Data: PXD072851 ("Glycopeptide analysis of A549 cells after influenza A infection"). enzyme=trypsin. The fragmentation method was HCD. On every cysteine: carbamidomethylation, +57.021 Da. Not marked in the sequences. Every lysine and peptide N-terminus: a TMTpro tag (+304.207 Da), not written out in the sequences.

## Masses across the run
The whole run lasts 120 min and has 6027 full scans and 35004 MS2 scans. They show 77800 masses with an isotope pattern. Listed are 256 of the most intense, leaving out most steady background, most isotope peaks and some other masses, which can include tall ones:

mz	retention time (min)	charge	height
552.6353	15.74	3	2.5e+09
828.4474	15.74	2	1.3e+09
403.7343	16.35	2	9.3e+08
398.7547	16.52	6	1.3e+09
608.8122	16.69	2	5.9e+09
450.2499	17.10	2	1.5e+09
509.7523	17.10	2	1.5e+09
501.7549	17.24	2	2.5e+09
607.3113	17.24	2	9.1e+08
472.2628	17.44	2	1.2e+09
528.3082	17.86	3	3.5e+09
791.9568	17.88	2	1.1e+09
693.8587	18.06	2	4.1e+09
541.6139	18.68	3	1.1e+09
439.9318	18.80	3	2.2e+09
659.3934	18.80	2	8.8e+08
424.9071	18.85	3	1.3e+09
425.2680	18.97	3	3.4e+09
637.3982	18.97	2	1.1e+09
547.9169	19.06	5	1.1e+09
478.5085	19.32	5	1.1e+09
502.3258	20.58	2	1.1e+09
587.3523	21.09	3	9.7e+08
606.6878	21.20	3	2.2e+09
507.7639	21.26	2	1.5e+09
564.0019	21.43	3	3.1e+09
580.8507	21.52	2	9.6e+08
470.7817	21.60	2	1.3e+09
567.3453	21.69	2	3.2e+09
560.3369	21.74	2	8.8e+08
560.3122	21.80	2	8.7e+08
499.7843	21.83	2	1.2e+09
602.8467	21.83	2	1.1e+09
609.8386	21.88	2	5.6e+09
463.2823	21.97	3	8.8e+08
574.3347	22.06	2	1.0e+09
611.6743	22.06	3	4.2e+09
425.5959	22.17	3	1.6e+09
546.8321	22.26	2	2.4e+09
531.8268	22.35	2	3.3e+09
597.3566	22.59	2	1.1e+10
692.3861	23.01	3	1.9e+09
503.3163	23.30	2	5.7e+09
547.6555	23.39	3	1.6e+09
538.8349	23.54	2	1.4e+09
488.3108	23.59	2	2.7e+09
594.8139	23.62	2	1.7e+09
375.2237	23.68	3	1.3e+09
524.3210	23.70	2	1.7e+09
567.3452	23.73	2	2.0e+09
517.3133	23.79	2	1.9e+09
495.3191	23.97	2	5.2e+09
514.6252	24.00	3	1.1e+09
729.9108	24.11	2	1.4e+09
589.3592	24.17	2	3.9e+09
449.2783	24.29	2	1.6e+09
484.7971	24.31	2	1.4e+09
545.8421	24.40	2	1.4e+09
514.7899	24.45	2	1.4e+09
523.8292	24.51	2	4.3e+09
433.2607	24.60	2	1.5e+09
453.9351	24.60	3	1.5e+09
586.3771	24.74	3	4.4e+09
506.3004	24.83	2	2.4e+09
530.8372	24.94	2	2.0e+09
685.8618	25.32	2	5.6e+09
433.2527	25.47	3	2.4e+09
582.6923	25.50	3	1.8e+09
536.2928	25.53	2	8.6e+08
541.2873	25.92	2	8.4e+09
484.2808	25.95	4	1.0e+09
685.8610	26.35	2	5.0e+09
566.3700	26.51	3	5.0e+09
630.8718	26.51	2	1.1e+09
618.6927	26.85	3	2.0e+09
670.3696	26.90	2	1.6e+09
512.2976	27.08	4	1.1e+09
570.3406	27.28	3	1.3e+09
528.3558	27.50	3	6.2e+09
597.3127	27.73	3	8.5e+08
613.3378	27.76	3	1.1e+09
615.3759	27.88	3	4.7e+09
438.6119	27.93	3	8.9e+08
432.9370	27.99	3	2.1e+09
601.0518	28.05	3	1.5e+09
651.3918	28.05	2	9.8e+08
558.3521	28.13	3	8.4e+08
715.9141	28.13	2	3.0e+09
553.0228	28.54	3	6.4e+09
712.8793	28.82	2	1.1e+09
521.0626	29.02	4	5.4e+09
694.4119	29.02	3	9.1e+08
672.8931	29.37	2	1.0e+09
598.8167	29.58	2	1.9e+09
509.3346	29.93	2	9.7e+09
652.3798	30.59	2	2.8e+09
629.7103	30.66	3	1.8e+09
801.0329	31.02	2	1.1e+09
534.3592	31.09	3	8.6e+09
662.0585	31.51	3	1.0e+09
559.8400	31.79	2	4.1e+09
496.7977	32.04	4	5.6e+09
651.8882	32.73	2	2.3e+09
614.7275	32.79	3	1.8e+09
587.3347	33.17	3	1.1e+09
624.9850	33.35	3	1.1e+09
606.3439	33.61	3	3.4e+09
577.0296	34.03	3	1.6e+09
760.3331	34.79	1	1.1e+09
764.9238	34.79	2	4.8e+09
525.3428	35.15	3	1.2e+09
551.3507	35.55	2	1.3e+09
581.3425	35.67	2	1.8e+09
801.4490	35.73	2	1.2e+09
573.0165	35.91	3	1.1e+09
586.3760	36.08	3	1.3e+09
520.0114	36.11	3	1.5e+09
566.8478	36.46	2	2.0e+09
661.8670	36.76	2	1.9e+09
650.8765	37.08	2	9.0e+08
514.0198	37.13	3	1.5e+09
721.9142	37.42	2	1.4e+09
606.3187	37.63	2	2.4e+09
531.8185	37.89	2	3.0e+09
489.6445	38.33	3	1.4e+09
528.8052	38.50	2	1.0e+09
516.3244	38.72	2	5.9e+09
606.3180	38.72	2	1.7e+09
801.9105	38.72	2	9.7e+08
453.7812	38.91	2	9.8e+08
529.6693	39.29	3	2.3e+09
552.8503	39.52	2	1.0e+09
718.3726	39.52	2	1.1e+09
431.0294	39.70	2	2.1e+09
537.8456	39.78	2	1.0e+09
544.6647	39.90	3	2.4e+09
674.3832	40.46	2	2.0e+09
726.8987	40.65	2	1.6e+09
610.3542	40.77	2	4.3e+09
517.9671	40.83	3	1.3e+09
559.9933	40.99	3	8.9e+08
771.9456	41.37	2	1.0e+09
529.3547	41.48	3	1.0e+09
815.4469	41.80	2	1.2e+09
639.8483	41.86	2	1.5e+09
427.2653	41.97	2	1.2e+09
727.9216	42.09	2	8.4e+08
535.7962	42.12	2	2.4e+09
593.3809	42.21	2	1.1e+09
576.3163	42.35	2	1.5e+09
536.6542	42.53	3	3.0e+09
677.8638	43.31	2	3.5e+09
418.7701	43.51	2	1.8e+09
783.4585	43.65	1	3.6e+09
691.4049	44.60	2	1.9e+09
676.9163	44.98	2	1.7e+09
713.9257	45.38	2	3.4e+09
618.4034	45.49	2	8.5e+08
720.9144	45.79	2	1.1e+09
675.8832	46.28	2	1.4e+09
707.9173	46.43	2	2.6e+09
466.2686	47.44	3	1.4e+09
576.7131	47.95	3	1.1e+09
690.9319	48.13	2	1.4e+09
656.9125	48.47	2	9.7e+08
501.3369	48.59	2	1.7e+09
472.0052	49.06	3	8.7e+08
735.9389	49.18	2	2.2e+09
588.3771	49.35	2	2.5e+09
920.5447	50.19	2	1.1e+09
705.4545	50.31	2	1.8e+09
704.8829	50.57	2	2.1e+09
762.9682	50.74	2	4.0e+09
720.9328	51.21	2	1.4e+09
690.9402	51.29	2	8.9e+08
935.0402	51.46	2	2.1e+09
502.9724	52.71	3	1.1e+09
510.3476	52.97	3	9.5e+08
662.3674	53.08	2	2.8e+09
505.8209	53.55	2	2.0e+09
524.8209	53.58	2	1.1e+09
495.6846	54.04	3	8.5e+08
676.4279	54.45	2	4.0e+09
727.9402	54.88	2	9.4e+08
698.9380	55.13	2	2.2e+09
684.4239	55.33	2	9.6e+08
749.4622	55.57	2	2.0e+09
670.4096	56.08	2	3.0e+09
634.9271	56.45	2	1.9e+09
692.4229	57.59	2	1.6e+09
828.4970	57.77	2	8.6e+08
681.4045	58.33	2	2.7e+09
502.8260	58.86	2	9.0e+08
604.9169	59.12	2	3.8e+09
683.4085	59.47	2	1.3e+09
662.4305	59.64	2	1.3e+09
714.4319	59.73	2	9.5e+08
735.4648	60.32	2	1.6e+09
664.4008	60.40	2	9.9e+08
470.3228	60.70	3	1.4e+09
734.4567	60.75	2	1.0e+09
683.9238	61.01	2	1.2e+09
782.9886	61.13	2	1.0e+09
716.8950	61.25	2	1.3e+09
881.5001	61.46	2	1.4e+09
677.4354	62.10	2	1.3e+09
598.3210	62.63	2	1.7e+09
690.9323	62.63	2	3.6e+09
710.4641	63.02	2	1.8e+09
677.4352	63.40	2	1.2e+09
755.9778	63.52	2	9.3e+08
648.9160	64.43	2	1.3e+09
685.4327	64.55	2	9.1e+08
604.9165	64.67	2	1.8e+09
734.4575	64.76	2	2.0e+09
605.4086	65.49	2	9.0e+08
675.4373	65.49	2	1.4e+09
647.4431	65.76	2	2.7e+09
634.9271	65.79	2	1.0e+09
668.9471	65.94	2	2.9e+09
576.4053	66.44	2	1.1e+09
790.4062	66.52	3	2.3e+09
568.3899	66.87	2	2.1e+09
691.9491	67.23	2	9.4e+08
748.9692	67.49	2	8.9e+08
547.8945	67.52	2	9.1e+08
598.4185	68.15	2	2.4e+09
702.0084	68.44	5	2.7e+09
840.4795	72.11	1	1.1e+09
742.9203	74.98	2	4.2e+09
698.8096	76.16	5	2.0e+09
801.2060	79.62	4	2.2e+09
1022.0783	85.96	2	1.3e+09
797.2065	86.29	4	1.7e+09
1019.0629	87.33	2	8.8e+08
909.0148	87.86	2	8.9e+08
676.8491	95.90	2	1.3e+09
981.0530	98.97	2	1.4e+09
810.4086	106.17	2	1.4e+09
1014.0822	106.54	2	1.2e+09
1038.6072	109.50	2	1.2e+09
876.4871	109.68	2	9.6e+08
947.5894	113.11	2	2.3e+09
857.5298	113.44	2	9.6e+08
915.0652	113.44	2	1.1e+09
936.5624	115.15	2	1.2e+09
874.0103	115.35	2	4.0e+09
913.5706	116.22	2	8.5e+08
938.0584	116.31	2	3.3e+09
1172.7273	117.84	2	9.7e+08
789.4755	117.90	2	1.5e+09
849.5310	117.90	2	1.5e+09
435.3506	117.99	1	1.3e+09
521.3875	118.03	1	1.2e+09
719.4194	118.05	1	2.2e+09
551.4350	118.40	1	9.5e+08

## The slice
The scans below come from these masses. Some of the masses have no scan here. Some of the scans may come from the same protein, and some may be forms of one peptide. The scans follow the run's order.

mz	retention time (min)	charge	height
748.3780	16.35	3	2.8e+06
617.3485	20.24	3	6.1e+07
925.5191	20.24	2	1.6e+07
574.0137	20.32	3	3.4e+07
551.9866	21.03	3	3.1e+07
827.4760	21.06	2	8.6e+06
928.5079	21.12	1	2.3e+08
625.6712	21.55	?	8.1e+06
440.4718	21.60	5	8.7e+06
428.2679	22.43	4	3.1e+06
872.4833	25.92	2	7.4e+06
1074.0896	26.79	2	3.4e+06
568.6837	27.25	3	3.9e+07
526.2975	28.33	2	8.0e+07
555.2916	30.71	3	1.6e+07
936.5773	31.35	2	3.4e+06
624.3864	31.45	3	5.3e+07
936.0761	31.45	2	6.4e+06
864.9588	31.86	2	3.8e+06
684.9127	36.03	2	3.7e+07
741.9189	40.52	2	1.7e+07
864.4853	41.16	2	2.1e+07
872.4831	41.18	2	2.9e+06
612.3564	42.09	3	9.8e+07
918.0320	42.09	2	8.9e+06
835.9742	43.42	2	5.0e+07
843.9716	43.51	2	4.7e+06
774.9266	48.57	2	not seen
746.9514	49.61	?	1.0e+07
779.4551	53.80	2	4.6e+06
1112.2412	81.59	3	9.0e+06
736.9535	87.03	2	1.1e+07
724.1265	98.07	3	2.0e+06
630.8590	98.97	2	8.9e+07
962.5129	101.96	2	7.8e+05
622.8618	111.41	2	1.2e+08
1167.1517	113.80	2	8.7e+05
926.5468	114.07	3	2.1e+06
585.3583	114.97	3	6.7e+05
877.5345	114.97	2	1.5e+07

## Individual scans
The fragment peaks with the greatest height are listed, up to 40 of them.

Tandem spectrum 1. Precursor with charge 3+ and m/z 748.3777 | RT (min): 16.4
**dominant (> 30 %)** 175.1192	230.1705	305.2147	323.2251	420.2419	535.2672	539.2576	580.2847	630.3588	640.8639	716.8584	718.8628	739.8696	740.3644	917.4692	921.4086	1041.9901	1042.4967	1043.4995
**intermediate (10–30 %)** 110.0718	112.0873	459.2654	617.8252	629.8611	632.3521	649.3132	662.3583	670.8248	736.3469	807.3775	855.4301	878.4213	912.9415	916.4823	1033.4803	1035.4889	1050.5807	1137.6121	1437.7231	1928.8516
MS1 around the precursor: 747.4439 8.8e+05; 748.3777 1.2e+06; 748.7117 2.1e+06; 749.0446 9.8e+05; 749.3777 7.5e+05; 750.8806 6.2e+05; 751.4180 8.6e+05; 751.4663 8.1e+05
Annotation: 175.12 = y1, 535.27 = b2, 305.21 = cleaved tag, 420.24 = b1, 718.86 = y10^2+, 112.09 = Imm-R-NH3, 807.38 = b5, 736.35 = b4, 649.31 = b3, 878.42 = b6, 1137.61 = y7, 617.83 = y8-NH3^2+, 1050.58 = y6
Candidate peptides:
1. DDNSAANNSANEKER 0.99
Source protein: Eukaryotic translation initiation factor 4 gamma 2 (EIF4G2, P78344)

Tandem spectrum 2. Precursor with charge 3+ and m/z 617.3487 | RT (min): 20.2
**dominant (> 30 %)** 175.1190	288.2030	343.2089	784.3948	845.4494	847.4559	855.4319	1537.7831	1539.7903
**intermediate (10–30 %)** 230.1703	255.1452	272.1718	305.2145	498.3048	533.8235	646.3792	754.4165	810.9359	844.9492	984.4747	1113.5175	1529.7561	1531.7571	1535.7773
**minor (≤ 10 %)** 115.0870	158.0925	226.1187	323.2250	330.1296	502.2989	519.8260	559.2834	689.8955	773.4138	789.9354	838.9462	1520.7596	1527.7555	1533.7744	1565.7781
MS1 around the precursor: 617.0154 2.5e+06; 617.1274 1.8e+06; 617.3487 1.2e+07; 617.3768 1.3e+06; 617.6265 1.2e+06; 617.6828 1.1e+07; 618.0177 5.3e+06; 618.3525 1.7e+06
Annotation: 343.21 = y3, 784.39 = y7, 175.12 = y1, 855.43 = y8, 533.82 = b4^2+, 255.15 = y2-NH3, 498.30 = b3^2+, 1113.52 = y10, 272.17 = y2, 984.47 = y9, 754.42 = b8^2+, 305.21 = cleaved tag, 646.38 = b6^2+, 330.13 = internal EEA, 559.28 = y5, 158.09 = y1-NH3, 789.94 = b9^2+, 689.90 = b7^2+
Candidate peptides:
1. KEEAPQSEAPR 0.99
Source protein: Protein ITPRID2 (ITPRID2, P28290)

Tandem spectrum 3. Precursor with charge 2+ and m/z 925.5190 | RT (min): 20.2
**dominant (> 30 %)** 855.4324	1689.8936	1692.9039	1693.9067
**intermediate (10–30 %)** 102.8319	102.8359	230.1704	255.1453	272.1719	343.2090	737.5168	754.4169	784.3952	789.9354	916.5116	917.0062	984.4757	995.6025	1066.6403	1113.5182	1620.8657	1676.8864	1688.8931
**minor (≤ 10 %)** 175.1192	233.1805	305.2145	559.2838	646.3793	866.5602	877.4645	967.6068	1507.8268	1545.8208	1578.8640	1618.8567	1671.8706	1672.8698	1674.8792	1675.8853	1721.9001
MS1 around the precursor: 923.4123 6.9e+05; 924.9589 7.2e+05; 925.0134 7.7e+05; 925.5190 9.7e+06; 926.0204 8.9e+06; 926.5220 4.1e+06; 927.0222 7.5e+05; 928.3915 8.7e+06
Same neutral mass as scan 2, at another charge and at about the same time. Shared peaks include scan 2's y1, y2, y3, y5, y7, y8, y9 and y10.
Annotation: 855.43 = y8, 343.21 = y3, 784.40 = y7, 789.94 = b9^2+, 1066.64 = b4, 984.48 = y9, 917.01 = precursor-NH3^2+, 754.42 = b8^2+, 995.60 = b3, 1113.52 = y10, 272.17 = y2, 737.52 = b1, 916.51 = precursor-H2O^2+, 255.15 = y2-NH3, 175.12 = y1, 866.56 = b2, 1507.83 = b8, 305.21 = cleaved tag, 559.28 = y5, 1578.86 = b9, 646.38 = b6^2+, 967.61 = a3
Candidate peptides:
1. KEEAPQSEAPR 0.99
Source protein: Protein ITPRID2 (ITPRID2, P28290)

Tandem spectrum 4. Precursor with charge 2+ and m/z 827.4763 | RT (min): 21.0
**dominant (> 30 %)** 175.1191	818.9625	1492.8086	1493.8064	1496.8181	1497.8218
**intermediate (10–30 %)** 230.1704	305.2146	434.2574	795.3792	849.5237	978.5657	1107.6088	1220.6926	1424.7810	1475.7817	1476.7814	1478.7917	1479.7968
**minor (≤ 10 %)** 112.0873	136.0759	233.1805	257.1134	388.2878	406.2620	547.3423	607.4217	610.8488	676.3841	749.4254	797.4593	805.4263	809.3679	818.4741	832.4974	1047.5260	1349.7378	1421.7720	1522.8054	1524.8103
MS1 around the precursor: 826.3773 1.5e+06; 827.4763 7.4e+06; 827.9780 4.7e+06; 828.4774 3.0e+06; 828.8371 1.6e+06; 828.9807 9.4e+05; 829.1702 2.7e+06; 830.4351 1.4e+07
Annotation: 818.96 = precursor-NH3^2+, 175.12 = y1, 434.26 = b1, 1220.69 = y7, 849.52 = y4, 978.57 = y5, 1107.61 = y6, 305.21 = cleaved tag, 676.38 = b3, 547.34 = b2, 805.43 = b4, 832.50 = y4-NH3, 818.47 = precursor-H2O^2+, 406.26 = a1, 607.42 = y2, 112.09 = Imm-R-NH3, 1047.53 = b6, 610.85 = y7^2+
Candidate peptides:
1. EIEENQKR 0.99
Source protein: Structural maintenance of chromosomes protein 1A (SMC1A, Q14683)

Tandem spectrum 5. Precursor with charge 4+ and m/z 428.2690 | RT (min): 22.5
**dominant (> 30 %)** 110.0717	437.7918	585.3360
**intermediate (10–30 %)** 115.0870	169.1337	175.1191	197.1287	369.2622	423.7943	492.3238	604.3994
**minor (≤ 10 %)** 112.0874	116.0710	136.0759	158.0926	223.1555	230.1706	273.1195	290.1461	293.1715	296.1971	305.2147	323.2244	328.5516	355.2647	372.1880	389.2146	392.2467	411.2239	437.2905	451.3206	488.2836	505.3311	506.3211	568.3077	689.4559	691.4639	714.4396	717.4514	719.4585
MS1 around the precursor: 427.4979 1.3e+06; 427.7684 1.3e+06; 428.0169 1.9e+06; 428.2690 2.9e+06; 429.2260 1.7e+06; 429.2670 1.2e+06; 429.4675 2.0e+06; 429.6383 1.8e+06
Annotation: 110.07 = Imm-H, 437.79 = b2^2+, 585.34 = y5, 175.12 = y1, 169.13 = internal PV-CO, 197.13 = internal PV, 369.26 = b1^2+, 506.32 = b3^2+, 389.21 = y3, 488.28 = y4, 293.17 = y5^2+, 273.12 = y2-NH3, 158.09 = y1-NH3, 305.21 = cleaved tag, 372.19 = y3-NH3, 568.31 = y5-NH3, 296.20 = internal PVV, 112.09 = Imm-R-NH3, 290.15 = y2, 411.22 = internal PVVD
Candidate peptides:
1. KHHIPVVDR picked at isotope +1 0.99
Source protein: Ribosome biogenesis protein BMS1 homolog (BMS1, Q14692)

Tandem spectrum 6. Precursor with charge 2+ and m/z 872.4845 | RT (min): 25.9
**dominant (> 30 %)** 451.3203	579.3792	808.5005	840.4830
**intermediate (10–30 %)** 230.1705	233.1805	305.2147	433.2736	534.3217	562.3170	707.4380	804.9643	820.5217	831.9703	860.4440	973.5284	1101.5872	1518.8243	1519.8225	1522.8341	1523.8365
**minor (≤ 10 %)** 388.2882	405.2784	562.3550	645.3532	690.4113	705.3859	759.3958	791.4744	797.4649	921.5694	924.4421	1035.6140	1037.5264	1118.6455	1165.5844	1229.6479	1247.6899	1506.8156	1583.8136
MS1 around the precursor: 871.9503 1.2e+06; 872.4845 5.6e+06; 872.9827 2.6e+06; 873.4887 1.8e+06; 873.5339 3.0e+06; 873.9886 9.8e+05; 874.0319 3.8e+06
Annotation: 840.48 = precursor-CH4SO^2+, 451.32 = y1, 579.38 = y2, 433.27 = b1, 707.44 = y3, 562.32 = b2, 305.21 = cleaved tag, 1101.59 = b7-CH4SO, 820.52 = y4, 973.53 = b6-CH4SO, 860.44 = b5-CH4SO, 534.32 = a2, 690.41 = y3-NH3, 921.57 = y5, 759.40 = b4-CH4SO, 562.36 = y2-NH3, 405.28 = a1, 1247.69 = y8-CH4SO, 1229.65 = b8-CH4SO, 1118.65 = y7-CH4SO, 924.44 = b5, 1035.61 = y6, 645.35 = b3-CH4SO, 1165.58 = b7, 1037.53 = b6
Candidate peptides:
1. QEM(ox)NTLQQK 0.99
Source protein: Structural maintenance of chromosomes protein 1A (SMC1A, Q14683)

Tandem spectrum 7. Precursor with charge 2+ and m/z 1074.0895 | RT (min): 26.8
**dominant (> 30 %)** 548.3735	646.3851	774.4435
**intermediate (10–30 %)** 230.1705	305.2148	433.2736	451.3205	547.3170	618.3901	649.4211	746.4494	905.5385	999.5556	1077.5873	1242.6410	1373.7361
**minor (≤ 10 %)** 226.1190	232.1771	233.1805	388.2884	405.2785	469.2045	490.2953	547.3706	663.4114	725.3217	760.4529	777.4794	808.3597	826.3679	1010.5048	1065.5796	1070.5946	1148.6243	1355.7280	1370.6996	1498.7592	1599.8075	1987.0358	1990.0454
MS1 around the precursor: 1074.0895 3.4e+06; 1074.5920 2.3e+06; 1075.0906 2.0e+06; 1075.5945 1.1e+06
Annotation: 548.37 = y2, 774.44 = b5, 646.39 = b4, 433.27 = b1, 1373.74 = y11, 649.42 = y3, 905.54 = y6, 547.32 = b3, 618.39 = a4, 1242.64 = b10, 451.32 = y1, 999.56 = b7, 746.45 = a5, 305.21 = cleaved tag, 1077.59 = y8, 1070.59 = b8, 490.30 = b2, 1148.62 = y9, 777.48 = y4, 1498.76 = b13, 1599.81 = b14, 405.28 = a1, 469.20 = internal PQAGD, 1370.70 = b12, 1065.58 = precursor-NH3^2+, 760.45 = y4-NH3, 226.12 = internal QP, 1355.73 = y11-H2O
Candidate peptides:
1. QGGVQPQAGDGAQTPK 0.99
Source protein: E3 ubiquitin-protein ligase TRIM56 (TRIM56, Q9BRZ2)

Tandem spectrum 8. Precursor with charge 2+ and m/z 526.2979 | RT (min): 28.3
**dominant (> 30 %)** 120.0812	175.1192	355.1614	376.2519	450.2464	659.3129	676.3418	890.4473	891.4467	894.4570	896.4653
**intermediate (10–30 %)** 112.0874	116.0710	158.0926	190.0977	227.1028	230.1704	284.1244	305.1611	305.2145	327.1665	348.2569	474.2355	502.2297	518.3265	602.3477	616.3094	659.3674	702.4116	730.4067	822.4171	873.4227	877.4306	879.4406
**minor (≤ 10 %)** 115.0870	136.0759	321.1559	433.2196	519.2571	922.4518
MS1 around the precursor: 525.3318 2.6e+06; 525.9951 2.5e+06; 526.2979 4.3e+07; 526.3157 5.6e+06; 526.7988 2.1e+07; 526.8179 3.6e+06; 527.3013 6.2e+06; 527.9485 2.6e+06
Annotation: 175.12 = y1, 450.25 = y4, 376.25 = b1, 120.08 = Imm-F, 676.34 = y6, 659.31 = y6-NH3, 355.16 = internal PEGA, 730.41 = b5, 158.09 = y1-NH3, 659.37 = b4, 305.16 = y2-NH3, 284.12 = internal PEG, 348.26 = a1, 227.10 = internal PE, 305.21 = cleaved tag, 502.23 = internal PEGAF, 112.09 = Imm-R-NH3, 602.35 = b3, 702.41 = a5, 433.22 = y4-NH3
Candidate peptides:
1. APEGAFR 0.99
Source protein: Ribosome biogenesis protein BMS1 homolog (BMS1, Q14692)

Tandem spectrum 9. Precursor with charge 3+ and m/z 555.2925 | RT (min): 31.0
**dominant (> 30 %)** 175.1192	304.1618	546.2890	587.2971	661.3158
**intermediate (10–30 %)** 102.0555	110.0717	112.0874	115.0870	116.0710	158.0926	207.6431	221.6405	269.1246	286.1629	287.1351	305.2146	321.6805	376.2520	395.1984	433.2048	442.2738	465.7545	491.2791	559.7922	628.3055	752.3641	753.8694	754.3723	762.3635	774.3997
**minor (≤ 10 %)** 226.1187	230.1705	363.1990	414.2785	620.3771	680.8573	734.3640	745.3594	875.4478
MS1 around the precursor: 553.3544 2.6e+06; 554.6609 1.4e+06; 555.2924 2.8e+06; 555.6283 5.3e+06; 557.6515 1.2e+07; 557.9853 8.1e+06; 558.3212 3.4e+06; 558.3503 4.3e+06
Annotation: 175.12 = y1, 304.16 = y2, 546.29 = y4, 587.30 = y9^2+, 661.32 = y5, 491.28 = b2, 559.79 = b7^2+, 102.06 = Imm-E, 158.09 = y1-NH3, 774.40 = y6, 465.75 = y7^2+, 112.09 = Imm-R-NH3, 287.14 = y2-NH3, 305.21 = cleaved tag, 376.25 = b1, 433.20 = y3, 680.86 = b9^2+, 734.36 = b4
Candidate peptides:
1. ADQDRLDLEER 0.99
Source protein: Structural maintenance of chromosomes protein 1A (SMC1A, Q14683)

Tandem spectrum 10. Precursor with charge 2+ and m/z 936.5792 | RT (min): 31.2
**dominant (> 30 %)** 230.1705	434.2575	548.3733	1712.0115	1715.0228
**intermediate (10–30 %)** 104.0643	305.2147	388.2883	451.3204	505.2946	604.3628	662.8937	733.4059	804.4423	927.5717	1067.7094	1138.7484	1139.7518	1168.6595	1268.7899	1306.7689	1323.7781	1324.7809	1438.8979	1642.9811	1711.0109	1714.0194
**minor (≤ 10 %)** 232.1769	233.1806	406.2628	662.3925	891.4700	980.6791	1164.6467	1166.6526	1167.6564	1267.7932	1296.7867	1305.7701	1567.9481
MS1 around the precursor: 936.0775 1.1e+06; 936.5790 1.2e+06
Annotation: 548.37 = y2, 434.26 = b1, 1324.78 = b7 isotope, 505.29 = b2, 305.21 = cleaved tag, 604.36 = b3, 733.41 = b4, 1323.78 = b7, 804.44 = b5, 662.89 = b7^2+ isotope, 1067.71 = y4, 1268.79 = y6 isotope, 1139.75 = y5 isotope, 1138.75 = y5, 1306.77 = b7-H2O isotope, 451.32 = y1, 980.68 = y3, 891.47 = b6, 1267.79 = y6, 662.39 = b7^2+, 1305.77 = b7-H2O, 406.26 = a1
Candidate peptides:
1. EAVEASKPK picked at isotope +1 0.99
Source protein: U3 small nucleolar RNA-associated protein 14 homolog A (UTP14A, Q9BVJ6) (or a close relative)

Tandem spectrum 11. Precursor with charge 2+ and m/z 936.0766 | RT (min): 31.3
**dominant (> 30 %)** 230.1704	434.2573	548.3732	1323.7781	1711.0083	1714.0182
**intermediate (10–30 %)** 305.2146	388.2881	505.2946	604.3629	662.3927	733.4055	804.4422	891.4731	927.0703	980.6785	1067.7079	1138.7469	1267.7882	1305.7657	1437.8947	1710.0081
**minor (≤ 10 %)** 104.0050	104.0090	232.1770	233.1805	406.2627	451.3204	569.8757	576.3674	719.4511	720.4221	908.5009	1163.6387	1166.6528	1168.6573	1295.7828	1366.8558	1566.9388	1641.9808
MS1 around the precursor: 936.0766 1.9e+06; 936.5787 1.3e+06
Annotation: 548.37 = y2, 434.26 = b1, 1323.78 = b7, 733.41 = b4, 505.29 = b2, 604.36 = b3, 305.21 = cleaved tag, 1138.75 = y5, 804.44 = b5, 1067.71 = y4, 662.39 = b7^2+, 1267.79 = y6, 1437.89 = y8, 1305.77 = b7-H2O, 891.47 = b6, 980.68 = y3, 927.07 = precursor-H2O^2+, 1295.78 = a7, 451.32 = y1, 1366.86 = y7, 576.37 = a3, 406.26 = a1, 569.88 = y5^2+, 720.42 = internal EASK, 719.45 = y8^2+
Candidate peptides:
1. EAVEASKPK 0.99
Source protein: U3 small nucleolar RNA-associated protein 14 homolog A (UTP14A, Q9BVJ6) (or a close relative)

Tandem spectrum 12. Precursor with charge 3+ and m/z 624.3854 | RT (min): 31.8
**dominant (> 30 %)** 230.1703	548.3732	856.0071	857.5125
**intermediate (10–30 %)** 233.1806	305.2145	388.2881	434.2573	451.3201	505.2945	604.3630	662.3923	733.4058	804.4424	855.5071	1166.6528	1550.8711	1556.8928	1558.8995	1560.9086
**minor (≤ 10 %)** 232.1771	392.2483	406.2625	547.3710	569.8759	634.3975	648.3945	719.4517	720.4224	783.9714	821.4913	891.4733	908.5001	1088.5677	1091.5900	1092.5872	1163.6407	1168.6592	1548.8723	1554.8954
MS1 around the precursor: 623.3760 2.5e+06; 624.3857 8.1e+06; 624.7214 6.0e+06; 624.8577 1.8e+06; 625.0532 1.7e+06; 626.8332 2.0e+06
Same neutral mass as scan 11, at another charge and at about the same time. Recurring here: scan 11's b4, b5, b6, b7^2+, y1, y2, y5^2+ and y8^2+.
Annotation: 548.37 = y2, 434.26 = b1, 305.21 = cleaved tag, 733.41 = b4, 505.29 = b2, 604.36 = b3, 662.39 = b7^2+, 804.44 = b5, 451.32 = y1, 891.47 = b6, 569.88 = y5^2+, 719.45 = y8^2+, 406.26 = a1, 634.40 = y6^2+, 720.42 = internal EASK
Candidate peptides:
1. EAVEASKPK 0.99
Source protein: U3 small nucleolar RNA-associated protein 14 homolog A (UTP14A, Q9BVJ6) (or a close relative)

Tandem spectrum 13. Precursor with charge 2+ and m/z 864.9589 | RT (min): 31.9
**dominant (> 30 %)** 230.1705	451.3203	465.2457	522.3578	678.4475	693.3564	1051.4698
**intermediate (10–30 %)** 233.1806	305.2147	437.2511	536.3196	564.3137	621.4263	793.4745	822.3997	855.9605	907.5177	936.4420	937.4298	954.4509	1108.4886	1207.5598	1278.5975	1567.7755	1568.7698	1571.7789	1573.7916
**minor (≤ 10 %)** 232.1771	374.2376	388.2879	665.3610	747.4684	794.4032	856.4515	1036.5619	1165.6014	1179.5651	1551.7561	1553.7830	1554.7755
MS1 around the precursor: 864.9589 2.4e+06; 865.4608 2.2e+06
Annotation: 678.45 = y4, 1051.47 = b6, 451.32 = y1, 465.25 = b1, 522.36 = y2, 693.36 = b3, 822.40 = b4, 793.47 = y5, 936.44 = b5, 855.96 = precursor-H2O^2+, 564.31 = b2, 305.21 = cleaved tag, 1207.56 = b8, 907.52 = y6, 1108.49 = b7, 1278.60 = b9, 536.32 = a2, 437.25 = a1, 621.43 = y3, 1036.56 = y7, 1165.60 = y8, 794.40 = a4, 856.45 = precursor-NH3^2+, 665.36 = a3, 1179.57 = a8
Candidate peptides:
1. CVEENN(deam)GVAK 0.99
Source protein: Neutral amino acid transporter B(0) (SLC1A5, Q15758)

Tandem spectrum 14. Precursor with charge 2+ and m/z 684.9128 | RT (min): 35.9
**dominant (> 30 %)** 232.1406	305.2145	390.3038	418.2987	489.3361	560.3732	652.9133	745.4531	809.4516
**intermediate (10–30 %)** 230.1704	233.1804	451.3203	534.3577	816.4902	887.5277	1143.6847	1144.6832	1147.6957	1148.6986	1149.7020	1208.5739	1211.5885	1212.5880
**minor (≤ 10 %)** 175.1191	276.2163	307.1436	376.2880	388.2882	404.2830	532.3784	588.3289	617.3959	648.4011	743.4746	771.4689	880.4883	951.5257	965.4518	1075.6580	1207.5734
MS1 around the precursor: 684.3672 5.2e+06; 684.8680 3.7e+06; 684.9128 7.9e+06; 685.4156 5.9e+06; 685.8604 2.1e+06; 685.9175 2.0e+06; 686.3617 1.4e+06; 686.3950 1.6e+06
Annotation: 652.91 = precursor-CH4SO^2+, 745.45 = y4-CH4SO, 560.37 = b3, 418.30 = b1, 489.34 = b2, 390.30 = a1, 305.21 = cleaved tag, 809.45 = y4, 887.53 = y6-CH4SO, 816.49 = y5-CH4SO, 451.32 = y1, 534.36 = y2-CH4SO, 532.38 = a3, 771.47 = b5, 743.47 = a5, 951.53 = y6, 880.49 = y5, 648.40 = y3-CH4SO
Candidate peptides:
1. IAAPNM(ox)K 0.99
Source protein: Structural maintenance of chromosomes protein 1A (SMC1A, Q14683)

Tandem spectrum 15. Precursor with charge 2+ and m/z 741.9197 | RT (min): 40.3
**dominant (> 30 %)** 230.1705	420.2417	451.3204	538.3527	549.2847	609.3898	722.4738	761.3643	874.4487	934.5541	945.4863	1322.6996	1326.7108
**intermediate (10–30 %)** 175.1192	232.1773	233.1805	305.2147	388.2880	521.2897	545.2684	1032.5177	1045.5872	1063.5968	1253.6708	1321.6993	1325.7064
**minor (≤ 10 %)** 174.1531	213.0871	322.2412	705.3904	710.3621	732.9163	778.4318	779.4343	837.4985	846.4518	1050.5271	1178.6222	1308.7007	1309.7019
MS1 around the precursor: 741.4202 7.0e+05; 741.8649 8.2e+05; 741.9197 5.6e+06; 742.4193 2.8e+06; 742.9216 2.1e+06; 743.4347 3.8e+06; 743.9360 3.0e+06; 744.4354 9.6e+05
Annotation: 761.36 = b4, 420.24 = b1, 549.28 = b2, 934.55 = y6, 538.35 = y2, 609.39 = y3, 722.47 = y4, 451.32 = y1, 874.45 = b5, 945.49 = b6, 521.29 = a2, 305.21 = cleaved tag, 1063.60 = y7, 1045.59 = y7-H2O, 1032.52 = b7, 732.92 = precursor-H2O^2+, 846.45 = a5, 837.50 = y5, 213.09 = internal PD
Candidate peptides:
1. DEPDIASK 0.99
Source protein: Protein ITPRID2 (ITPRID2, P28290)

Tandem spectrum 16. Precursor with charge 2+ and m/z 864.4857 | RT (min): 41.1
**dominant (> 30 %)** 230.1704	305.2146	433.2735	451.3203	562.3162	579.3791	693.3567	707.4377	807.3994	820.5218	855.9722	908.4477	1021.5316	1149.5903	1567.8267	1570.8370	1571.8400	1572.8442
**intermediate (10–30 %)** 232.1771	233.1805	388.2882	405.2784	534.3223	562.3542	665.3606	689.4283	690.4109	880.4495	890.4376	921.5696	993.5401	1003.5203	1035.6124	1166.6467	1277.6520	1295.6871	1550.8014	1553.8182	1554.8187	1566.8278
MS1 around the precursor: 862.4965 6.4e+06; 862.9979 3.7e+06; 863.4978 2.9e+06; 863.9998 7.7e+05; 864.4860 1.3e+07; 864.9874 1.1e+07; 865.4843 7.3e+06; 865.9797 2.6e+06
Against scan 6, this peptide measures about 16.00 Da lighter. Recurring here: scan 6's b1, b2, y1, y2, y3, y4, y5 and y6. Moved by the same mass: scan 6's b5 to 908.45, b6 to 1021.53, b7 to 1149.59.
Annotation: 451.32 = y1, 433.27 = b1, 562.32 = b2, 579.38 = y2, 908.45 = b5, 707.44 = y3, 807.40 = b4, 305.21 = cleaved tag, 1021.53 = b6, 1149.59 = b7, 693.36 = b3, 820.52 = y4, 855.97 = precursor-NH3^2+, 690.41 = y3-NH3, 921.57 = y5, 1277.65 = b8, 405.28 = a1, 1035.61 = y6, 1166.65 = y7, 1295.69 = y8, 562.35 = y2-NH3, 890.44 = b5-H2O, 1003.52 = b6-H2O, 534.32 = a2, 880.45 = a5, 993.54 = a6, 665.36 = a3, 689.43 = y3-H2O
Candidate peptides:
1. QEMNTLQQK 0.99
Source protein: Structural maintenance of chromosomes protein 1A (SMC1A, Q14683)

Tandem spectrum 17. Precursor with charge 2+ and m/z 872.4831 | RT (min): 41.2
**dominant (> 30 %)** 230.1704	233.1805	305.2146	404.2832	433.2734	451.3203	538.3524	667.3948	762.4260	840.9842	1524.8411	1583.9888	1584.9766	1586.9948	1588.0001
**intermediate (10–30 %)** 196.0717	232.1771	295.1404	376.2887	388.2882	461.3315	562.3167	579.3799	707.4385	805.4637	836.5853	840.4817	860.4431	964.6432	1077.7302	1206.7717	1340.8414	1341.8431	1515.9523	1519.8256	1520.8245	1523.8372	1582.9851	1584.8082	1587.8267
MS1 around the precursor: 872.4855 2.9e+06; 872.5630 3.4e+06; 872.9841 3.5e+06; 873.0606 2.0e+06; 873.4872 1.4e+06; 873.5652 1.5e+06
The same precursor as scan 6, but 15 min later. Recurring here: scan 6's b1, b2, y1, y2 and y3.
Annotation: 305.21 = cleaved tag, 451.32 = y1, 433.27 = b1, 840.48 = precursor-CH4SO^2+, 579.38 = y2, 562.32 = b2, 707.44 = y3, 860.44 = b5-CH4SO
Candidate peptides:
1. QEM(ox)NTLQQK 0.90
Source protein: Structural maintenance of chromosomes protein 1A (SMC1A, Q14683)
Likely also present: VKQIESK/2 at m/z 872.57, with 538.35 = y2, 667.39 = y3, 836.59 = b2, 964.64 = b3, 1077.73 = b4, 1206.77 = b5, 1340.84 = y6

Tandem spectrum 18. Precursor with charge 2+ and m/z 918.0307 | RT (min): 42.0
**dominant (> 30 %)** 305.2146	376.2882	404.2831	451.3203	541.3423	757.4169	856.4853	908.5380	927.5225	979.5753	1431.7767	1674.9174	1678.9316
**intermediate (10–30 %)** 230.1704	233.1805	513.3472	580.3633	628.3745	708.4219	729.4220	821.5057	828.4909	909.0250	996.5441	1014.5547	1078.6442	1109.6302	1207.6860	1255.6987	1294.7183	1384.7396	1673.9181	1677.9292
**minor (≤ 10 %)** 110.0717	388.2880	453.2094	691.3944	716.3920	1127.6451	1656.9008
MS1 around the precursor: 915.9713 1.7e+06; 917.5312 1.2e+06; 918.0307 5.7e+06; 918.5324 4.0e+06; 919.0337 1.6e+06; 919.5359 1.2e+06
Annotation: 404.28 = b1, 757.42 = b4, 451.32 = y1, 856.49 = b5, 541.34 = b2, 376.29 = a1, 305.21 = cleaved tag, 979.58 = y6, 927.52 = b6, 908.54 = y5, 1431.78 = y10, 708.42 = y3, 580.36 = y2, 1294.72 = y9, 821.51 = y4, 1014.55 = b7, 628.37 = b3, 996.54 = b7-H2O, 1255.70 = b9, 1078.64 = y7, 1109.63 = b8-H2O, 513.35 = a2, 1384.74 = b10, 909.03 = precursor-H2O^2+, 1207.69 = y8, 729.42 = a4, 828.49 = a5, 110.07 = Imm-H, 691.39 = y3-NH3, 1127.65 = b8, 716.39 = y10^2+, 453.21 = internal HSEV
Candidate peptides:
1. VHSEVASLQEK 0.99
Source protein: Acyl-coenzyme A thioesterase 9, mitochondrial (ACOT9, Q9Y305)

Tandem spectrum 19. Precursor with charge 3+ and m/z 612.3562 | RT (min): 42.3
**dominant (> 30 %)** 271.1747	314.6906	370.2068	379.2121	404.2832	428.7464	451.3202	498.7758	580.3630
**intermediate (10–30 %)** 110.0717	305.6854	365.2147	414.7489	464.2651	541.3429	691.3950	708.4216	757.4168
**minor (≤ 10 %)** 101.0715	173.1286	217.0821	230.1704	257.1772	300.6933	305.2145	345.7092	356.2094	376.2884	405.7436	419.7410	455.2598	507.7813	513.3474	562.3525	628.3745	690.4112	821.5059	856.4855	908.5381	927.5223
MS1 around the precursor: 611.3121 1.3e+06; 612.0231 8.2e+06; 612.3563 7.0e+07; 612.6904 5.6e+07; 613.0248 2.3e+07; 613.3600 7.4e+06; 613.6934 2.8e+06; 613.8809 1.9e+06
The same neutral mass as scan 18, at another charge and at about the same time. Shared peaks include scan 18's b4, b5, b6, y1, y2, y3, y4 and y5.
Annotation: 379.21 = b4^2+, 370.21 = b4-H2O^2+, 428.75 = b5^2+, 451.32 = y1, 580.36 = y2, 498.78 = b7-H2O^2+, 404.28 = b1, 314.69 = b3^2+, 271.17 = b2^2+, 708.42 = y3, 541.34 = b2, 305.69 = b3-H2O^2+, 464.27 = b6^2+, 691.40 = y3-NH3, 110.07 = Imm-H, 757.42 = b4, 419.74 = b5-H2O^2+, 305.21 = cleaved tag, 345.71 = y3-H2O^2+, 856.49 = b5, 908.54 = y5, 562.35 = y2-H2O, 507.78 = b7^2+, 628.37 = b3, 821.51 = y4, 376.29 = a1, 217.08 = internal SE, 101.07 = Imm-Q, 455.26 = b6-H2O^2+, 690.41 = y3-H2O, 513.35 = a2, 927.52 = b6
Candidate peptides:
1. VHSEVASLQEK 0.99
Source protein: Acyl-coenzyme A thioesterase 9, mitochondrial (ACOT9, Q9Y305)

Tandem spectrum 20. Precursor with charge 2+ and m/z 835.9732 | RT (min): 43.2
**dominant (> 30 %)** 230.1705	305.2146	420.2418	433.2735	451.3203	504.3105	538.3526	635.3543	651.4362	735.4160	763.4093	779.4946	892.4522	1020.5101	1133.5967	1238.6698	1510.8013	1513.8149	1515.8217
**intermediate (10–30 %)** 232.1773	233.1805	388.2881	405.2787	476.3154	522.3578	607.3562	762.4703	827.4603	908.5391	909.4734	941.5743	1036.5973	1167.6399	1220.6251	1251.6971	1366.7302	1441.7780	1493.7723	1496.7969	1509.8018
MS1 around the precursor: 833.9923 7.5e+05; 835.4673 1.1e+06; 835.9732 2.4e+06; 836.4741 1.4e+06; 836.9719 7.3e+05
Annotation: 433.27 = b1, 451.32 = y1, 1020.51 = b6, 538.35 = y2, 504.31 = b2, 892.45 = b5, 305.21 = cleaved tag, 635.35 = b3, 763.41 = b4, 735.42 = a4, 651.44 = y3, 1133.60 = b7, 1238.67 = y8, 779.49 = y4, 1220.63 = b8, 908.54 = y5, 405.28 = a1, 1036.60 = y6, 1167.64 = y7, 827.46 = precursor-NH3^2+, 476.32 = a2, 607.36 = a3, 762.47 = y4-NH3
Candidate peptides:
1. QAMQEQLSK 0.99
Source protein: U3 small nucleolar RNA-associated protein 14 homolog A (UTP14A, Q9BVJ6)

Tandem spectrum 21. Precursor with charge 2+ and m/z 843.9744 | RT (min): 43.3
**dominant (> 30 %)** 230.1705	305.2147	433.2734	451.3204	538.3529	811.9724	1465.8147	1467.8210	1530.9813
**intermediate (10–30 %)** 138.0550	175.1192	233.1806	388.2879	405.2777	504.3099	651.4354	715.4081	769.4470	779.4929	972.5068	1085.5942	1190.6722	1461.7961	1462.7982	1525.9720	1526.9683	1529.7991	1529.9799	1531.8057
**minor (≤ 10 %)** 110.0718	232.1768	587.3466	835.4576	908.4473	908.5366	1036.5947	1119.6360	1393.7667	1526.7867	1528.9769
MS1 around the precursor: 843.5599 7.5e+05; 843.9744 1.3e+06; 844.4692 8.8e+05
Against scan 20, the neutral mass is about 16.00 Da heavier. Recurring here: that scan's b1, b2, y1, y2, y3, y4, y5 and y6. Moved by the same mass: scan 20's b5 to 908.45.
Annotation: 811.97 = precursor-CH4SO^2+, 433.27 = b1, 538.35 = y2, 451.32 = y1, 305.21 = cleaved tag, 504.31 = b2, 651.44 = y3, 972.51 = b6-CH4SO, 779.49 = y4, 1085.59 = b7-CH4SO, 1190.67 = y8-CH4SO, 715.41 = b4-CH4SO, 405.28 = a1, 908.54 = y5, 1119.64 = y7-CH4SO, 1036.59 = y6, 587.35 = b3-CH4SO, 835.46 = precursor-NH3^2+, 908.45 = b5
Candidate peptides:
1. QAM(ox)QEQLSK 0.99
Source protein: U3 small nucleolar RNA-associated protein 14 homolog A (UTP14A, Q9BVJ6)

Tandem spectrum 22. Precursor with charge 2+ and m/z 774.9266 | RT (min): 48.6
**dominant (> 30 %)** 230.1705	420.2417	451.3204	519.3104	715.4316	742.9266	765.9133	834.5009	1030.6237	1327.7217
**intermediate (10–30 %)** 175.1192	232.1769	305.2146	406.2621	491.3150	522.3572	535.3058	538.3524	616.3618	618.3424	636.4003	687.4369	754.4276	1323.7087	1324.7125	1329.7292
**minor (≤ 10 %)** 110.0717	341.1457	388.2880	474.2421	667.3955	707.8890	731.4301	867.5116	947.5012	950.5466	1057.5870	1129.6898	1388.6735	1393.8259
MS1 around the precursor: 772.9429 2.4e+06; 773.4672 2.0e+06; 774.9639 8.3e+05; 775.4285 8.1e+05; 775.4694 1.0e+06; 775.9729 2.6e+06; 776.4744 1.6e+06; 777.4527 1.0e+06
Annotation: 742.93 = precursor-CH4SO^2+, 451.32 = y1, 305.21 = cleaved tag, 538.35 = y2, 535.31 = b2, 406.26 = b1, 754.43 = y4, 618.34 = b3-CH4SO, 667.40 = y3, 947.50 = b6-CH4SO, 731.43 = b4-CH4SO, 950.55 = y6-CH4SO, 867.51 = y5
Candidate peptides:
1. TEM(ox)LSESK 0.99
Source protein: ASNSD1 upstream open reading frame protein (ASDURF, L0R819)
Likely also present: DVPVPTNAK/2 at m/z 774.97, with 519.31 = b2, 522.36 = y2, 616.36 = b3, 636.40 = y3, 715.43 = b4, 834.50 = y5, 1030.62 = y7, 1129.69 = y8

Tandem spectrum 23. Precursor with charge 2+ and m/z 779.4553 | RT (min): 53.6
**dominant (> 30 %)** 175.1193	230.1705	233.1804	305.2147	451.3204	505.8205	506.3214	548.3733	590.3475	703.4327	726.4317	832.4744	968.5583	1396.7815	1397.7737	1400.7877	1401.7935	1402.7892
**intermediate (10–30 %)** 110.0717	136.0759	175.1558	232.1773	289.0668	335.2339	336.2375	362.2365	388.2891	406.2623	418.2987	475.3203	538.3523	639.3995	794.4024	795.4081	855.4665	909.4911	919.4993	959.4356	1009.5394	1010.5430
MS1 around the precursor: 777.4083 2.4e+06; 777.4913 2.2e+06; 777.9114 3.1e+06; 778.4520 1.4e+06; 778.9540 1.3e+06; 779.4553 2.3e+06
Annotation: 590.35 = b3, 451.32 = y1, 305.21 = cleaved tag, 832.47 = b5, 726.43 = y4, 703.43 = b4, 968.56 = y6, 538.35 = y2, 362.24 = b1, 855.47 = y5, 639.40 = y3, 475.32 = b2, 919.50 = b6
Candidate peptides:
1. GLDIESTSK 0.99
Source protein: Centrosome-associated protein 350 (CEP350, Q5VT06)

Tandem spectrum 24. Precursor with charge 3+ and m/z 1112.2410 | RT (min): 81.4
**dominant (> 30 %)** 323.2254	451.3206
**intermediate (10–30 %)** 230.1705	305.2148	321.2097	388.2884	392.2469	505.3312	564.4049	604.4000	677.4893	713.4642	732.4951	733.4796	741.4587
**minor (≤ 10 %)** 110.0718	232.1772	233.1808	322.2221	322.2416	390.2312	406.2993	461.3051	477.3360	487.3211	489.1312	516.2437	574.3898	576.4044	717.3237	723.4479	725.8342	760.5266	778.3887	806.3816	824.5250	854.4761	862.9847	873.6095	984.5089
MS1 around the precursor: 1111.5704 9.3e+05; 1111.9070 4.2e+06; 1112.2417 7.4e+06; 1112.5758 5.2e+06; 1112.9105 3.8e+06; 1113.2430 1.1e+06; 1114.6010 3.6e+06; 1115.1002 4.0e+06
Annotation: nothing assigned
Candidate peptides: not identified

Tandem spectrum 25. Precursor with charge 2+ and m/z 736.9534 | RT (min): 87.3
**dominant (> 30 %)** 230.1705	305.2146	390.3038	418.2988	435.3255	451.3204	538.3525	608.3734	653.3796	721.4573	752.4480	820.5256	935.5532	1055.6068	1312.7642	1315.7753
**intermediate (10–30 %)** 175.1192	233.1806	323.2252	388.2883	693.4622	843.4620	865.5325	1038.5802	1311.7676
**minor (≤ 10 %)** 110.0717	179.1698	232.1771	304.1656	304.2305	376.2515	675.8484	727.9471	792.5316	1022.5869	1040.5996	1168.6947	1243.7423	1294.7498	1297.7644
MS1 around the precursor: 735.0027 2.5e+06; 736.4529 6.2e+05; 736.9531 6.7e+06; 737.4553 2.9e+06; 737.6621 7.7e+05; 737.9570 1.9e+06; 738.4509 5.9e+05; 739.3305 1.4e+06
Annotation: 538.35 = y2, 418.30 = b1, 608.37 = b2, 305.21 = cleaved tag, 721.46 = b3, 653.38 = y3, 390.30 = a1, 935.55 = b5, 752.45 = y4, 820.53 = b4, 1055.61 = y6, 451.32 = y1, 865.53 = y5, 1038.58 = y6-NH3, 693.46 = a3, 1022.59 = b6, 792.53 = a4, 304.17 = internal W(kyn)L, 727.95 = precursor-H2O^2+
Candidate peptides:
1. IW(kyn)LVDSK 0.90
Source protein: NADP-dependent malic enzyme (ME1, P48163)

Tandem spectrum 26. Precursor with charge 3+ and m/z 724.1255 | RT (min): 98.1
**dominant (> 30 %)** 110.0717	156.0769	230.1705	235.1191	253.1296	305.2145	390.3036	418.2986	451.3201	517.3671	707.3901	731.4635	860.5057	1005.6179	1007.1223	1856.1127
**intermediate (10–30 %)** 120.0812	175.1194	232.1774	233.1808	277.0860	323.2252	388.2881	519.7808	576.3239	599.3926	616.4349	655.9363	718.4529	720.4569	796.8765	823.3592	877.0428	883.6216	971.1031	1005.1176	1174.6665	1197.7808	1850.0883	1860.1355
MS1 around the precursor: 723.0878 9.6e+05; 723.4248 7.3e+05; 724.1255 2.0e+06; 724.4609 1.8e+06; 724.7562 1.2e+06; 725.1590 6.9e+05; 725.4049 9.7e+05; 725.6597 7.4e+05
Annotation: 418.30 = b1, 451.32 = y1, 305.21 = cleaved tag, 517.37 = b2, 731.46 = b4, 390.30 = a1, 860.51 = b5, 616.43 = b3, 877.04 = y10^2+, 883.62 = y2, 1197.78 = y5, 655.94 = y6^2+, 720.46 = y7^2+, 718.45 = precursor-NH3^3+, 1174.67 = b8, 599.39 = y5^2+
Candidate peptides:
1. IVVDELSNLKK 0.99
Source protein: ASNSD1 upstream open reading frame protein (ASDURF, L0R819)

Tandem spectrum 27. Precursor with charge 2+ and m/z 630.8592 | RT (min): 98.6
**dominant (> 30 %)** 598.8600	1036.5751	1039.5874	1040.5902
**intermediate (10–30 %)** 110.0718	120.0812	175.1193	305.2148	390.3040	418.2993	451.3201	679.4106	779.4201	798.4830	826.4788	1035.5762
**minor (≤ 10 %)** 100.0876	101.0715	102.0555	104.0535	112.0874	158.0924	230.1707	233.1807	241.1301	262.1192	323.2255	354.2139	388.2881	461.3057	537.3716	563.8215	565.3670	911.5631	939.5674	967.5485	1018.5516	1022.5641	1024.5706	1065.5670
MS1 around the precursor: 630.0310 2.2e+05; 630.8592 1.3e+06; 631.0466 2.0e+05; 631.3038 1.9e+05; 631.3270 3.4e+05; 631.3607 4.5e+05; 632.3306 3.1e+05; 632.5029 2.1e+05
Annotation: 598.86 = precursor-CH4SO^2+, 175.12 = y1, 826.48 = b5, 120.08 = Imm-F, 418.30 = b1, 305.21 = cleaved tag, 798.48 = a5, 779.42 = y7-CH4SO, 679.41 = b4, 390.30 = a1, 565.37 = b2, 104.05 = Imm-M, 939.57 = b6, 158.09 = y1-NH3, 112.09 = Imm-R-NH3, 262.12 = internal FGG, 911.56 = a6, 537.37 = a2
Candidate peptides:
1. IFGGFLM(ox)R 0.98
Source protein: Acyl-coenzyme A thioesterase 9, mitochondrial (ACOT9, Q9Y305)

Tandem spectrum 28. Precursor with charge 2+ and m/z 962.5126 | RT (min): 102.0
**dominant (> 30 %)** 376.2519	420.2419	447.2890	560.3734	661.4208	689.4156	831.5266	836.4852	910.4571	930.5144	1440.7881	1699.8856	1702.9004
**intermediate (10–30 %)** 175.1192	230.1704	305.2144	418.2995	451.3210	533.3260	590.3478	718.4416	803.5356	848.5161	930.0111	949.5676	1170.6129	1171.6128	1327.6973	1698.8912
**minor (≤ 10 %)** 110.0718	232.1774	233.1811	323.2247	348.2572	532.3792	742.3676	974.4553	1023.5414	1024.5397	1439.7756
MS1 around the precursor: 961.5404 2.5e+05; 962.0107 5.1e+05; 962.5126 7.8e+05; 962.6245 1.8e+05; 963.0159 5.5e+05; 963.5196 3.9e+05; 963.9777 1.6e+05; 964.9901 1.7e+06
Annotation: 930.51 = precursor-CH4SO^2+ isotope, 661.42 = a4, 420.24 = b1, 910.46 = y9-CH4SO, 836.49 = b5, 1440.79 = y14-CH4SO isotope, 689.42 = b4, 949.57 = b6, 305.21 = cleaved tag, 590.35 = b3, 175.12 = y1, 1171.61 = y11-CH4SO isotope, 533.33 = b2, 930.01 = precursor-CH4SO^2+, 1170.61 = y11-CH4SO, 974.46 = y9, 742.37 = y7-CH4SO, 1024.54 = y10-CH4SO isotope, 1439.78 = y14-CH4SO, 1023.54 = y10-CH4SO
Candidate peptides:
1. DLGVFIPAPM(ox)AQGMR picked at isotope +1 0.60
2. DLGVFIPAPMAQGM(ox)R picked at isotope +1 0.40
The site of the modification is ambiguous.
Source protein: Eukaryotic translation initiation factor 4 gamma 2 (EIF4G2, P78344)

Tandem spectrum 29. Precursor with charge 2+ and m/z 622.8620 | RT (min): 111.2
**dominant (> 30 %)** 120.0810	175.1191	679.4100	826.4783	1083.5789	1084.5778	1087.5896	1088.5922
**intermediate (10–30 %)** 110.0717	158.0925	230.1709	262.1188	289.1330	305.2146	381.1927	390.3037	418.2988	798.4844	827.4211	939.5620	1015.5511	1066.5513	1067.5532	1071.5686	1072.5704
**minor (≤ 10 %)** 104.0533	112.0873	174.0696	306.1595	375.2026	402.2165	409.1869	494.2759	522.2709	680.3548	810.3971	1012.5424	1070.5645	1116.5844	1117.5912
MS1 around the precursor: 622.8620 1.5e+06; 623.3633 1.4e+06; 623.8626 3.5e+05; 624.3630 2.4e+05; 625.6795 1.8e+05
Relative to scan 27, this peptide measures about 15.99 Da lighter. Shared peaks include scan 27's b1, b4, b5, b6 and y1.
Annotation: 175.12 = y1, 826.48 = b5, 120.08 = Imm-F, 679.41 = b4, 418.30 = b1, 827.42 = y7, 289.13 = y2-NH3, 798.48 = a5, 390.30 = a1, 305.21 = cleaved tag, 939.56 = b6, 262.12 = internal FGG, 158.09 = y1-NH3, 104.05 = Imm-M, 680.35 = y6, 409.19 = internal FGGF, 112.09 = Imm-R-NH3, 375.20 = internal GGFL, 402.22 = y3-NH3, 810.40 = y7-NH3, 306.16 = y2
Candidate peptides:
1. IFGGFLMR 0.99
Source protein: Acyl-coenzyme A thioesterase 9, mitochondrial (ACOT9, Q9Y305)

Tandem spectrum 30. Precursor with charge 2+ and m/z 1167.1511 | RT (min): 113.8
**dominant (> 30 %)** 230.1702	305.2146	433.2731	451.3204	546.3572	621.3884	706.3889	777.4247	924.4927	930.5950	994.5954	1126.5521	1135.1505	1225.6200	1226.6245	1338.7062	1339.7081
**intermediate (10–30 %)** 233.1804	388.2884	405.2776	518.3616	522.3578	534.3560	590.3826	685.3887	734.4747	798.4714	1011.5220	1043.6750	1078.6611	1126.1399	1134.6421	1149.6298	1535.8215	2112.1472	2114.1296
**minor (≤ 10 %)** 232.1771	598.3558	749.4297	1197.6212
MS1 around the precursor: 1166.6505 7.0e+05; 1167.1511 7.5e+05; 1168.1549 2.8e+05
Annotation: 433.27 = b1, 930.60 = y6-CH4SO, 451.32 = y1, 1126.55 = b7, 1339.71 = b9 isotope, 546.36 = b2, 1226.62 = b8 isotope, 621.39 = y3-CH4SO, 1135.15 = precursor-CH4SO^2+ isotope, 994.60 = y6, 1225.62 = b8, 706.39 = b3, 1338.71 = b9, 305.21 = cleaved tag, 777.42 = b4, 924.49 = b5, 534.36 = y2-CH4SO, 685.39 = y3, 734.47 = y4-CH4SO, 798.47 = y4, 1011.52 = b6, 518.36 = a2, 1043.68 = y7-CH4SO, 405.28 = a1, 1134.64 = precursor-CH4SO^2+, 598.36 = y2, 1197.62 = a8, 749.43 = a4
Candidate peptides:
1. QICAFSDVLPVLSM(ox)K picked at isotope +1 0.99
Source protein: Protein AAR2 homolog (AAR2, Q9Y312)

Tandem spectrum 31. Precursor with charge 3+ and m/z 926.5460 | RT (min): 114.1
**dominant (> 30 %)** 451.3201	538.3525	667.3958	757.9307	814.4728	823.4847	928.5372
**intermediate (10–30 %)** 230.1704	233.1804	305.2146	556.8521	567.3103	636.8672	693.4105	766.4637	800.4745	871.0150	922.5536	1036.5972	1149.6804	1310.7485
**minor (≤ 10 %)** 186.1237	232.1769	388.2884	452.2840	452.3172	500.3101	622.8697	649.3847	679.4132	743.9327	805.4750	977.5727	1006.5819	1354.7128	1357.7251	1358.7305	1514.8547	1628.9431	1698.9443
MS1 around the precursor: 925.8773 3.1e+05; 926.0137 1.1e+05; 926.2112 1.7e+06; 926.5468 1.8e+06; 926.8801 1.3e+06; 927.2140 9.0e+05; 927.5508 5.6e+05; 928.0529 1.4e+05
Annotation: 757.93 = b7^2+, 823.48 = y5, 814.47 = b8^2+, 538.35 = y2, 667.40 = y3, 451.32 = y1, 871.02 = b9^2+, 1036.60 = y7, 567.31 = b2, 636.87 = b5^2+, 922.55 = y6, 693.41 = b6^2+, 305.21 = cleaved tag, 766.46 = y4, 1149.68 = y8, 556.85 = b4^2+, 452.28 = b1, 500.31 = b3^2+, 977.57 = b11^2+, 649.38 = y3-H2O, 1514.85 = b7, 805.48 = y5-H2O
Candidate peptides:
1. FDKLCLELLNVGVESK picked at isotope +1 0.99
Source protein: Eukaryotic translation initiation factor 4 gamma 2 (EIF4G2, P78344)

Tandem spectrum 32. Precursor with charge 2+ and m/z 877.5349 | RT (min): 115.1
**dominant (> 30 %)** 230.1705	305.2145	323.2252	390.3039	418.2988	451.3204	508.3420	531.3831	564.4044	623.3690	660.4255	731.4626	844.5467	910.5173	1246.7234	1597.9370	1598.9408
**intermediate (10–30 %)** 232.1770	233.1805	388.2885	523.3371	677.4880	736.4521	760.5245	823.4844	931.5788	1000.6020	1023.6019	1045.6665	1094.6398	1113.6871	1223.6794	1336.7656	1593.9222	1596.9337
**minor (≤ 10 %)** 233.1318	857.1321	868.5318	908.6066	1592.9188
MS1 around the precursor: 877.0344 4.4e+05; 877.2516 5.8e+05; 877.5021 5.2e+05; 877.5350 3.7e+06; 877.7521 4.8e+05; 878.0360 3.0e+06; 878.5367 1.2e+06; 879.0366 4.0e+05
Annotation: 508.34 = y2, 418.30 = b1, 451.32 = y1, 731.46 = b4, 660.43 = b3, 910.52 = y6, 844.55 = b5, 531.38 = b2, 305.21 = cleaved tag, 390.30 = a1, 623.37 = y3, 1246.72 = b9, 1094.64 = y8, 823.48 = y5, 1023.60 = y7, 1336.77 = y10, 931.58 = b6, 1000.60 = b7-H2O, 736.45 = y4, 1223.68 = y9, 1113.69 = b8-H2O, 868.53 = precursor-H2O^2+
Candidate peptides:
1. LLEAISSLDGK 0.99
Source protein: U3 small nucleolar RNA-associated protein 14 homolog A (UTP14A, Q9BVJ6)

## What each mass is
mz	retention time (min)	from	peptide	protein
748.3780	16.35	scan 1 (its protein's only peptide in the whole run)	DDNSAANNSANEKER	EIF4G2 (rests on one peptide)
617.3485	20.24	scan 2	KEEAPQSEAPR	ITPRID2
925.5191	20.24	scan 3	KEEAPQSEAPR	ITPRID2
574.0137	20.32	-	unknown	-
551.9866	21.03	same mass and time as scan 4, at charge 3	EIEENQKR	SMC1A
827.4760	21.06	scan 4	EIEENQKR	SMC1A
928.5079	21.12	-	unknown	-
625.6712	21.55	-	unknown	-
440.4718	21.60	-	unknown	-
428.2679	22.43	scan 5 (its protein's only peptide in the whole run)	KHHIPVVDR picked at isotope +1	BMS1 (rests on one peptide)
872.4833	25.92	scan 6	QEM(ox)NTLQQK	SMC1A
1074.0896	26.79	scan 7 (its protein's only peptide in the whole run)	QGGVQPQAGDGAQTPK	TRIM56 (rests on one peptide)
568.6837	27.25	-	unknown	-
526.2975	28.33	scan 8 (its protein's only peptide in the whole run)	APEGAFR	BMS1 (rests on one peptide)
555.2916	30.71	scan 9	ADQDRLDLEER	SMC1A
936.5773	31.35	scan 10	EAVEASKPK picked at isotope +1	UTP14A (or a close relative)
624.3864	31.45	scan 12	EAVEASKPK	UTP14A (or a close relative)
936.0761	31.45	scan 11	EAVEASKPK	UTP14A (or a close relative)
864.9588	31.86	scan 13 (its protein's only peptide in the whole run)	CVEENN(deam)GVAK	SLC1A5 (rests on one peptide)
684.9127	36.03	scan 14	IAAPNM(ox)K	SMC1A
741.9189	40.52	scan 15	DEPDIASK	ITPRID2
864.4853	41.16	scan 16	QEMNTLQQK	SMC1A
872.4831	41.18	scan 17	QEM(ox)NTLQQK	SMC1A
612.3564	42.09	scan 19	VHSEVASLQEK	ACOT9
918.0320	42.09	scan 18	VHSEVASLQEK	ACOT9
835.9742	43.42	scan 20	QAMQEQLSK	UTP14A
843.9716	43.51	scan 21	QAM(ox)QEQLSK	UTP14A
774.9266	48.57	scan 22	TEM(ox)LSESK	ASDURF
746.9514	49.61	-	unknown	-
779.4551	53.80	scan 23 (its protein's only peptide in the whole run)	GLDIESTSK	CEP350 (rests on one peptide)
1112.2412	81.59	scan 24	unknown	-
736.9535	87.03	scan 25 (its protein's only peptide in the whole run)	IW(kyn)LVDSK	ME1 (rests on one peptide)
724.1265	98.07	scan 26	IVVDELSNLKK	ASDURF
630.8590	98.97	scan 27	IFGGFLM(ox)R	ACOT9
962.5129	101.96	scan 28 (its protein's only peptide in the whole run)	DLGVFIPAPM(ox)AQGMR picked at isotope +1 (site uncertain)	EIF4G2 (rests on one peptide)
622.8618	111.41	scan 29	IFGGFLMR	ACOT9
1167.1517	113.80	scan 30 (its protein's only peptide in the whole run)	QICAFSDVLPVLSM(ox)K picked at isotope +1	AAR2 (rests on one peptide)
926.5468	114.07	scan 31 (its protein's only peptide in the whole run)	FDKLCLELLNVGVESK picked at isotope +1	EIF4G2 (rests on one peptide)
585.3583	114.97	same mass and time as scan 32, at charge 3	LLEAISSLDGK	UTP14A
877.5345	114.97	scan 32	LLEAISSLDGK	UTP14A

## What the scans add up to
- Scans 1, 28 and 31: 3 peptides of Eukaryotic translation initiation factor 4 gamma 2 (EIF4G2, P78344). These scans cover residues 59-73, 93-108 and 333-347 of its 907 residues.
- Scans 2, 3 and 15: 2 peptides of Protein ITPRID2 (ITPRID2, P28290). These scans cover residues 192-199 and 809-819 of its 1259 residues.
- Scans 4, 6, 9, 14, 16 and 17: 4 peptides of Structural maintenance of chromosomes protein 1A (SMC1A, Q14683). These scans cover residues 402-412, 427-434, 1001-1009 and 1020-1026 of its 1233 residues.
- Scans 5 and 8: 2 peptides of Ribosome biogenesis protein BMS1 homolog (BMS1, Q14692). These scans cover residues 67-75 and 1077-1083 of its 1282 residues.
- Scans 10, 11, 12, 20, 21 and 32: 3 peptides of U3 small nucleolar RNA-associated protein 14 homolog A (UTP14A, Q9BVJ6). These scans cover residues 46-56, 321-329 and 614-622 of its 771 residues. 1 of the peptides could also come from a close relative.
- Scans 18, 19, 27 and 29: 2 peptides of Acyl-coenzyme A thioesterase 9, mitochondrial (ACOT9, Q9Y305). These scans cover residues 310-317 and 373-383 of its 439 residues.
- Scans 22 and 26: 2 peptides of ASNSD1 upstream open reading frame protein (ASDURF, L0R819). These scans cover residues 36-46 and 66-73 of its 96 residues.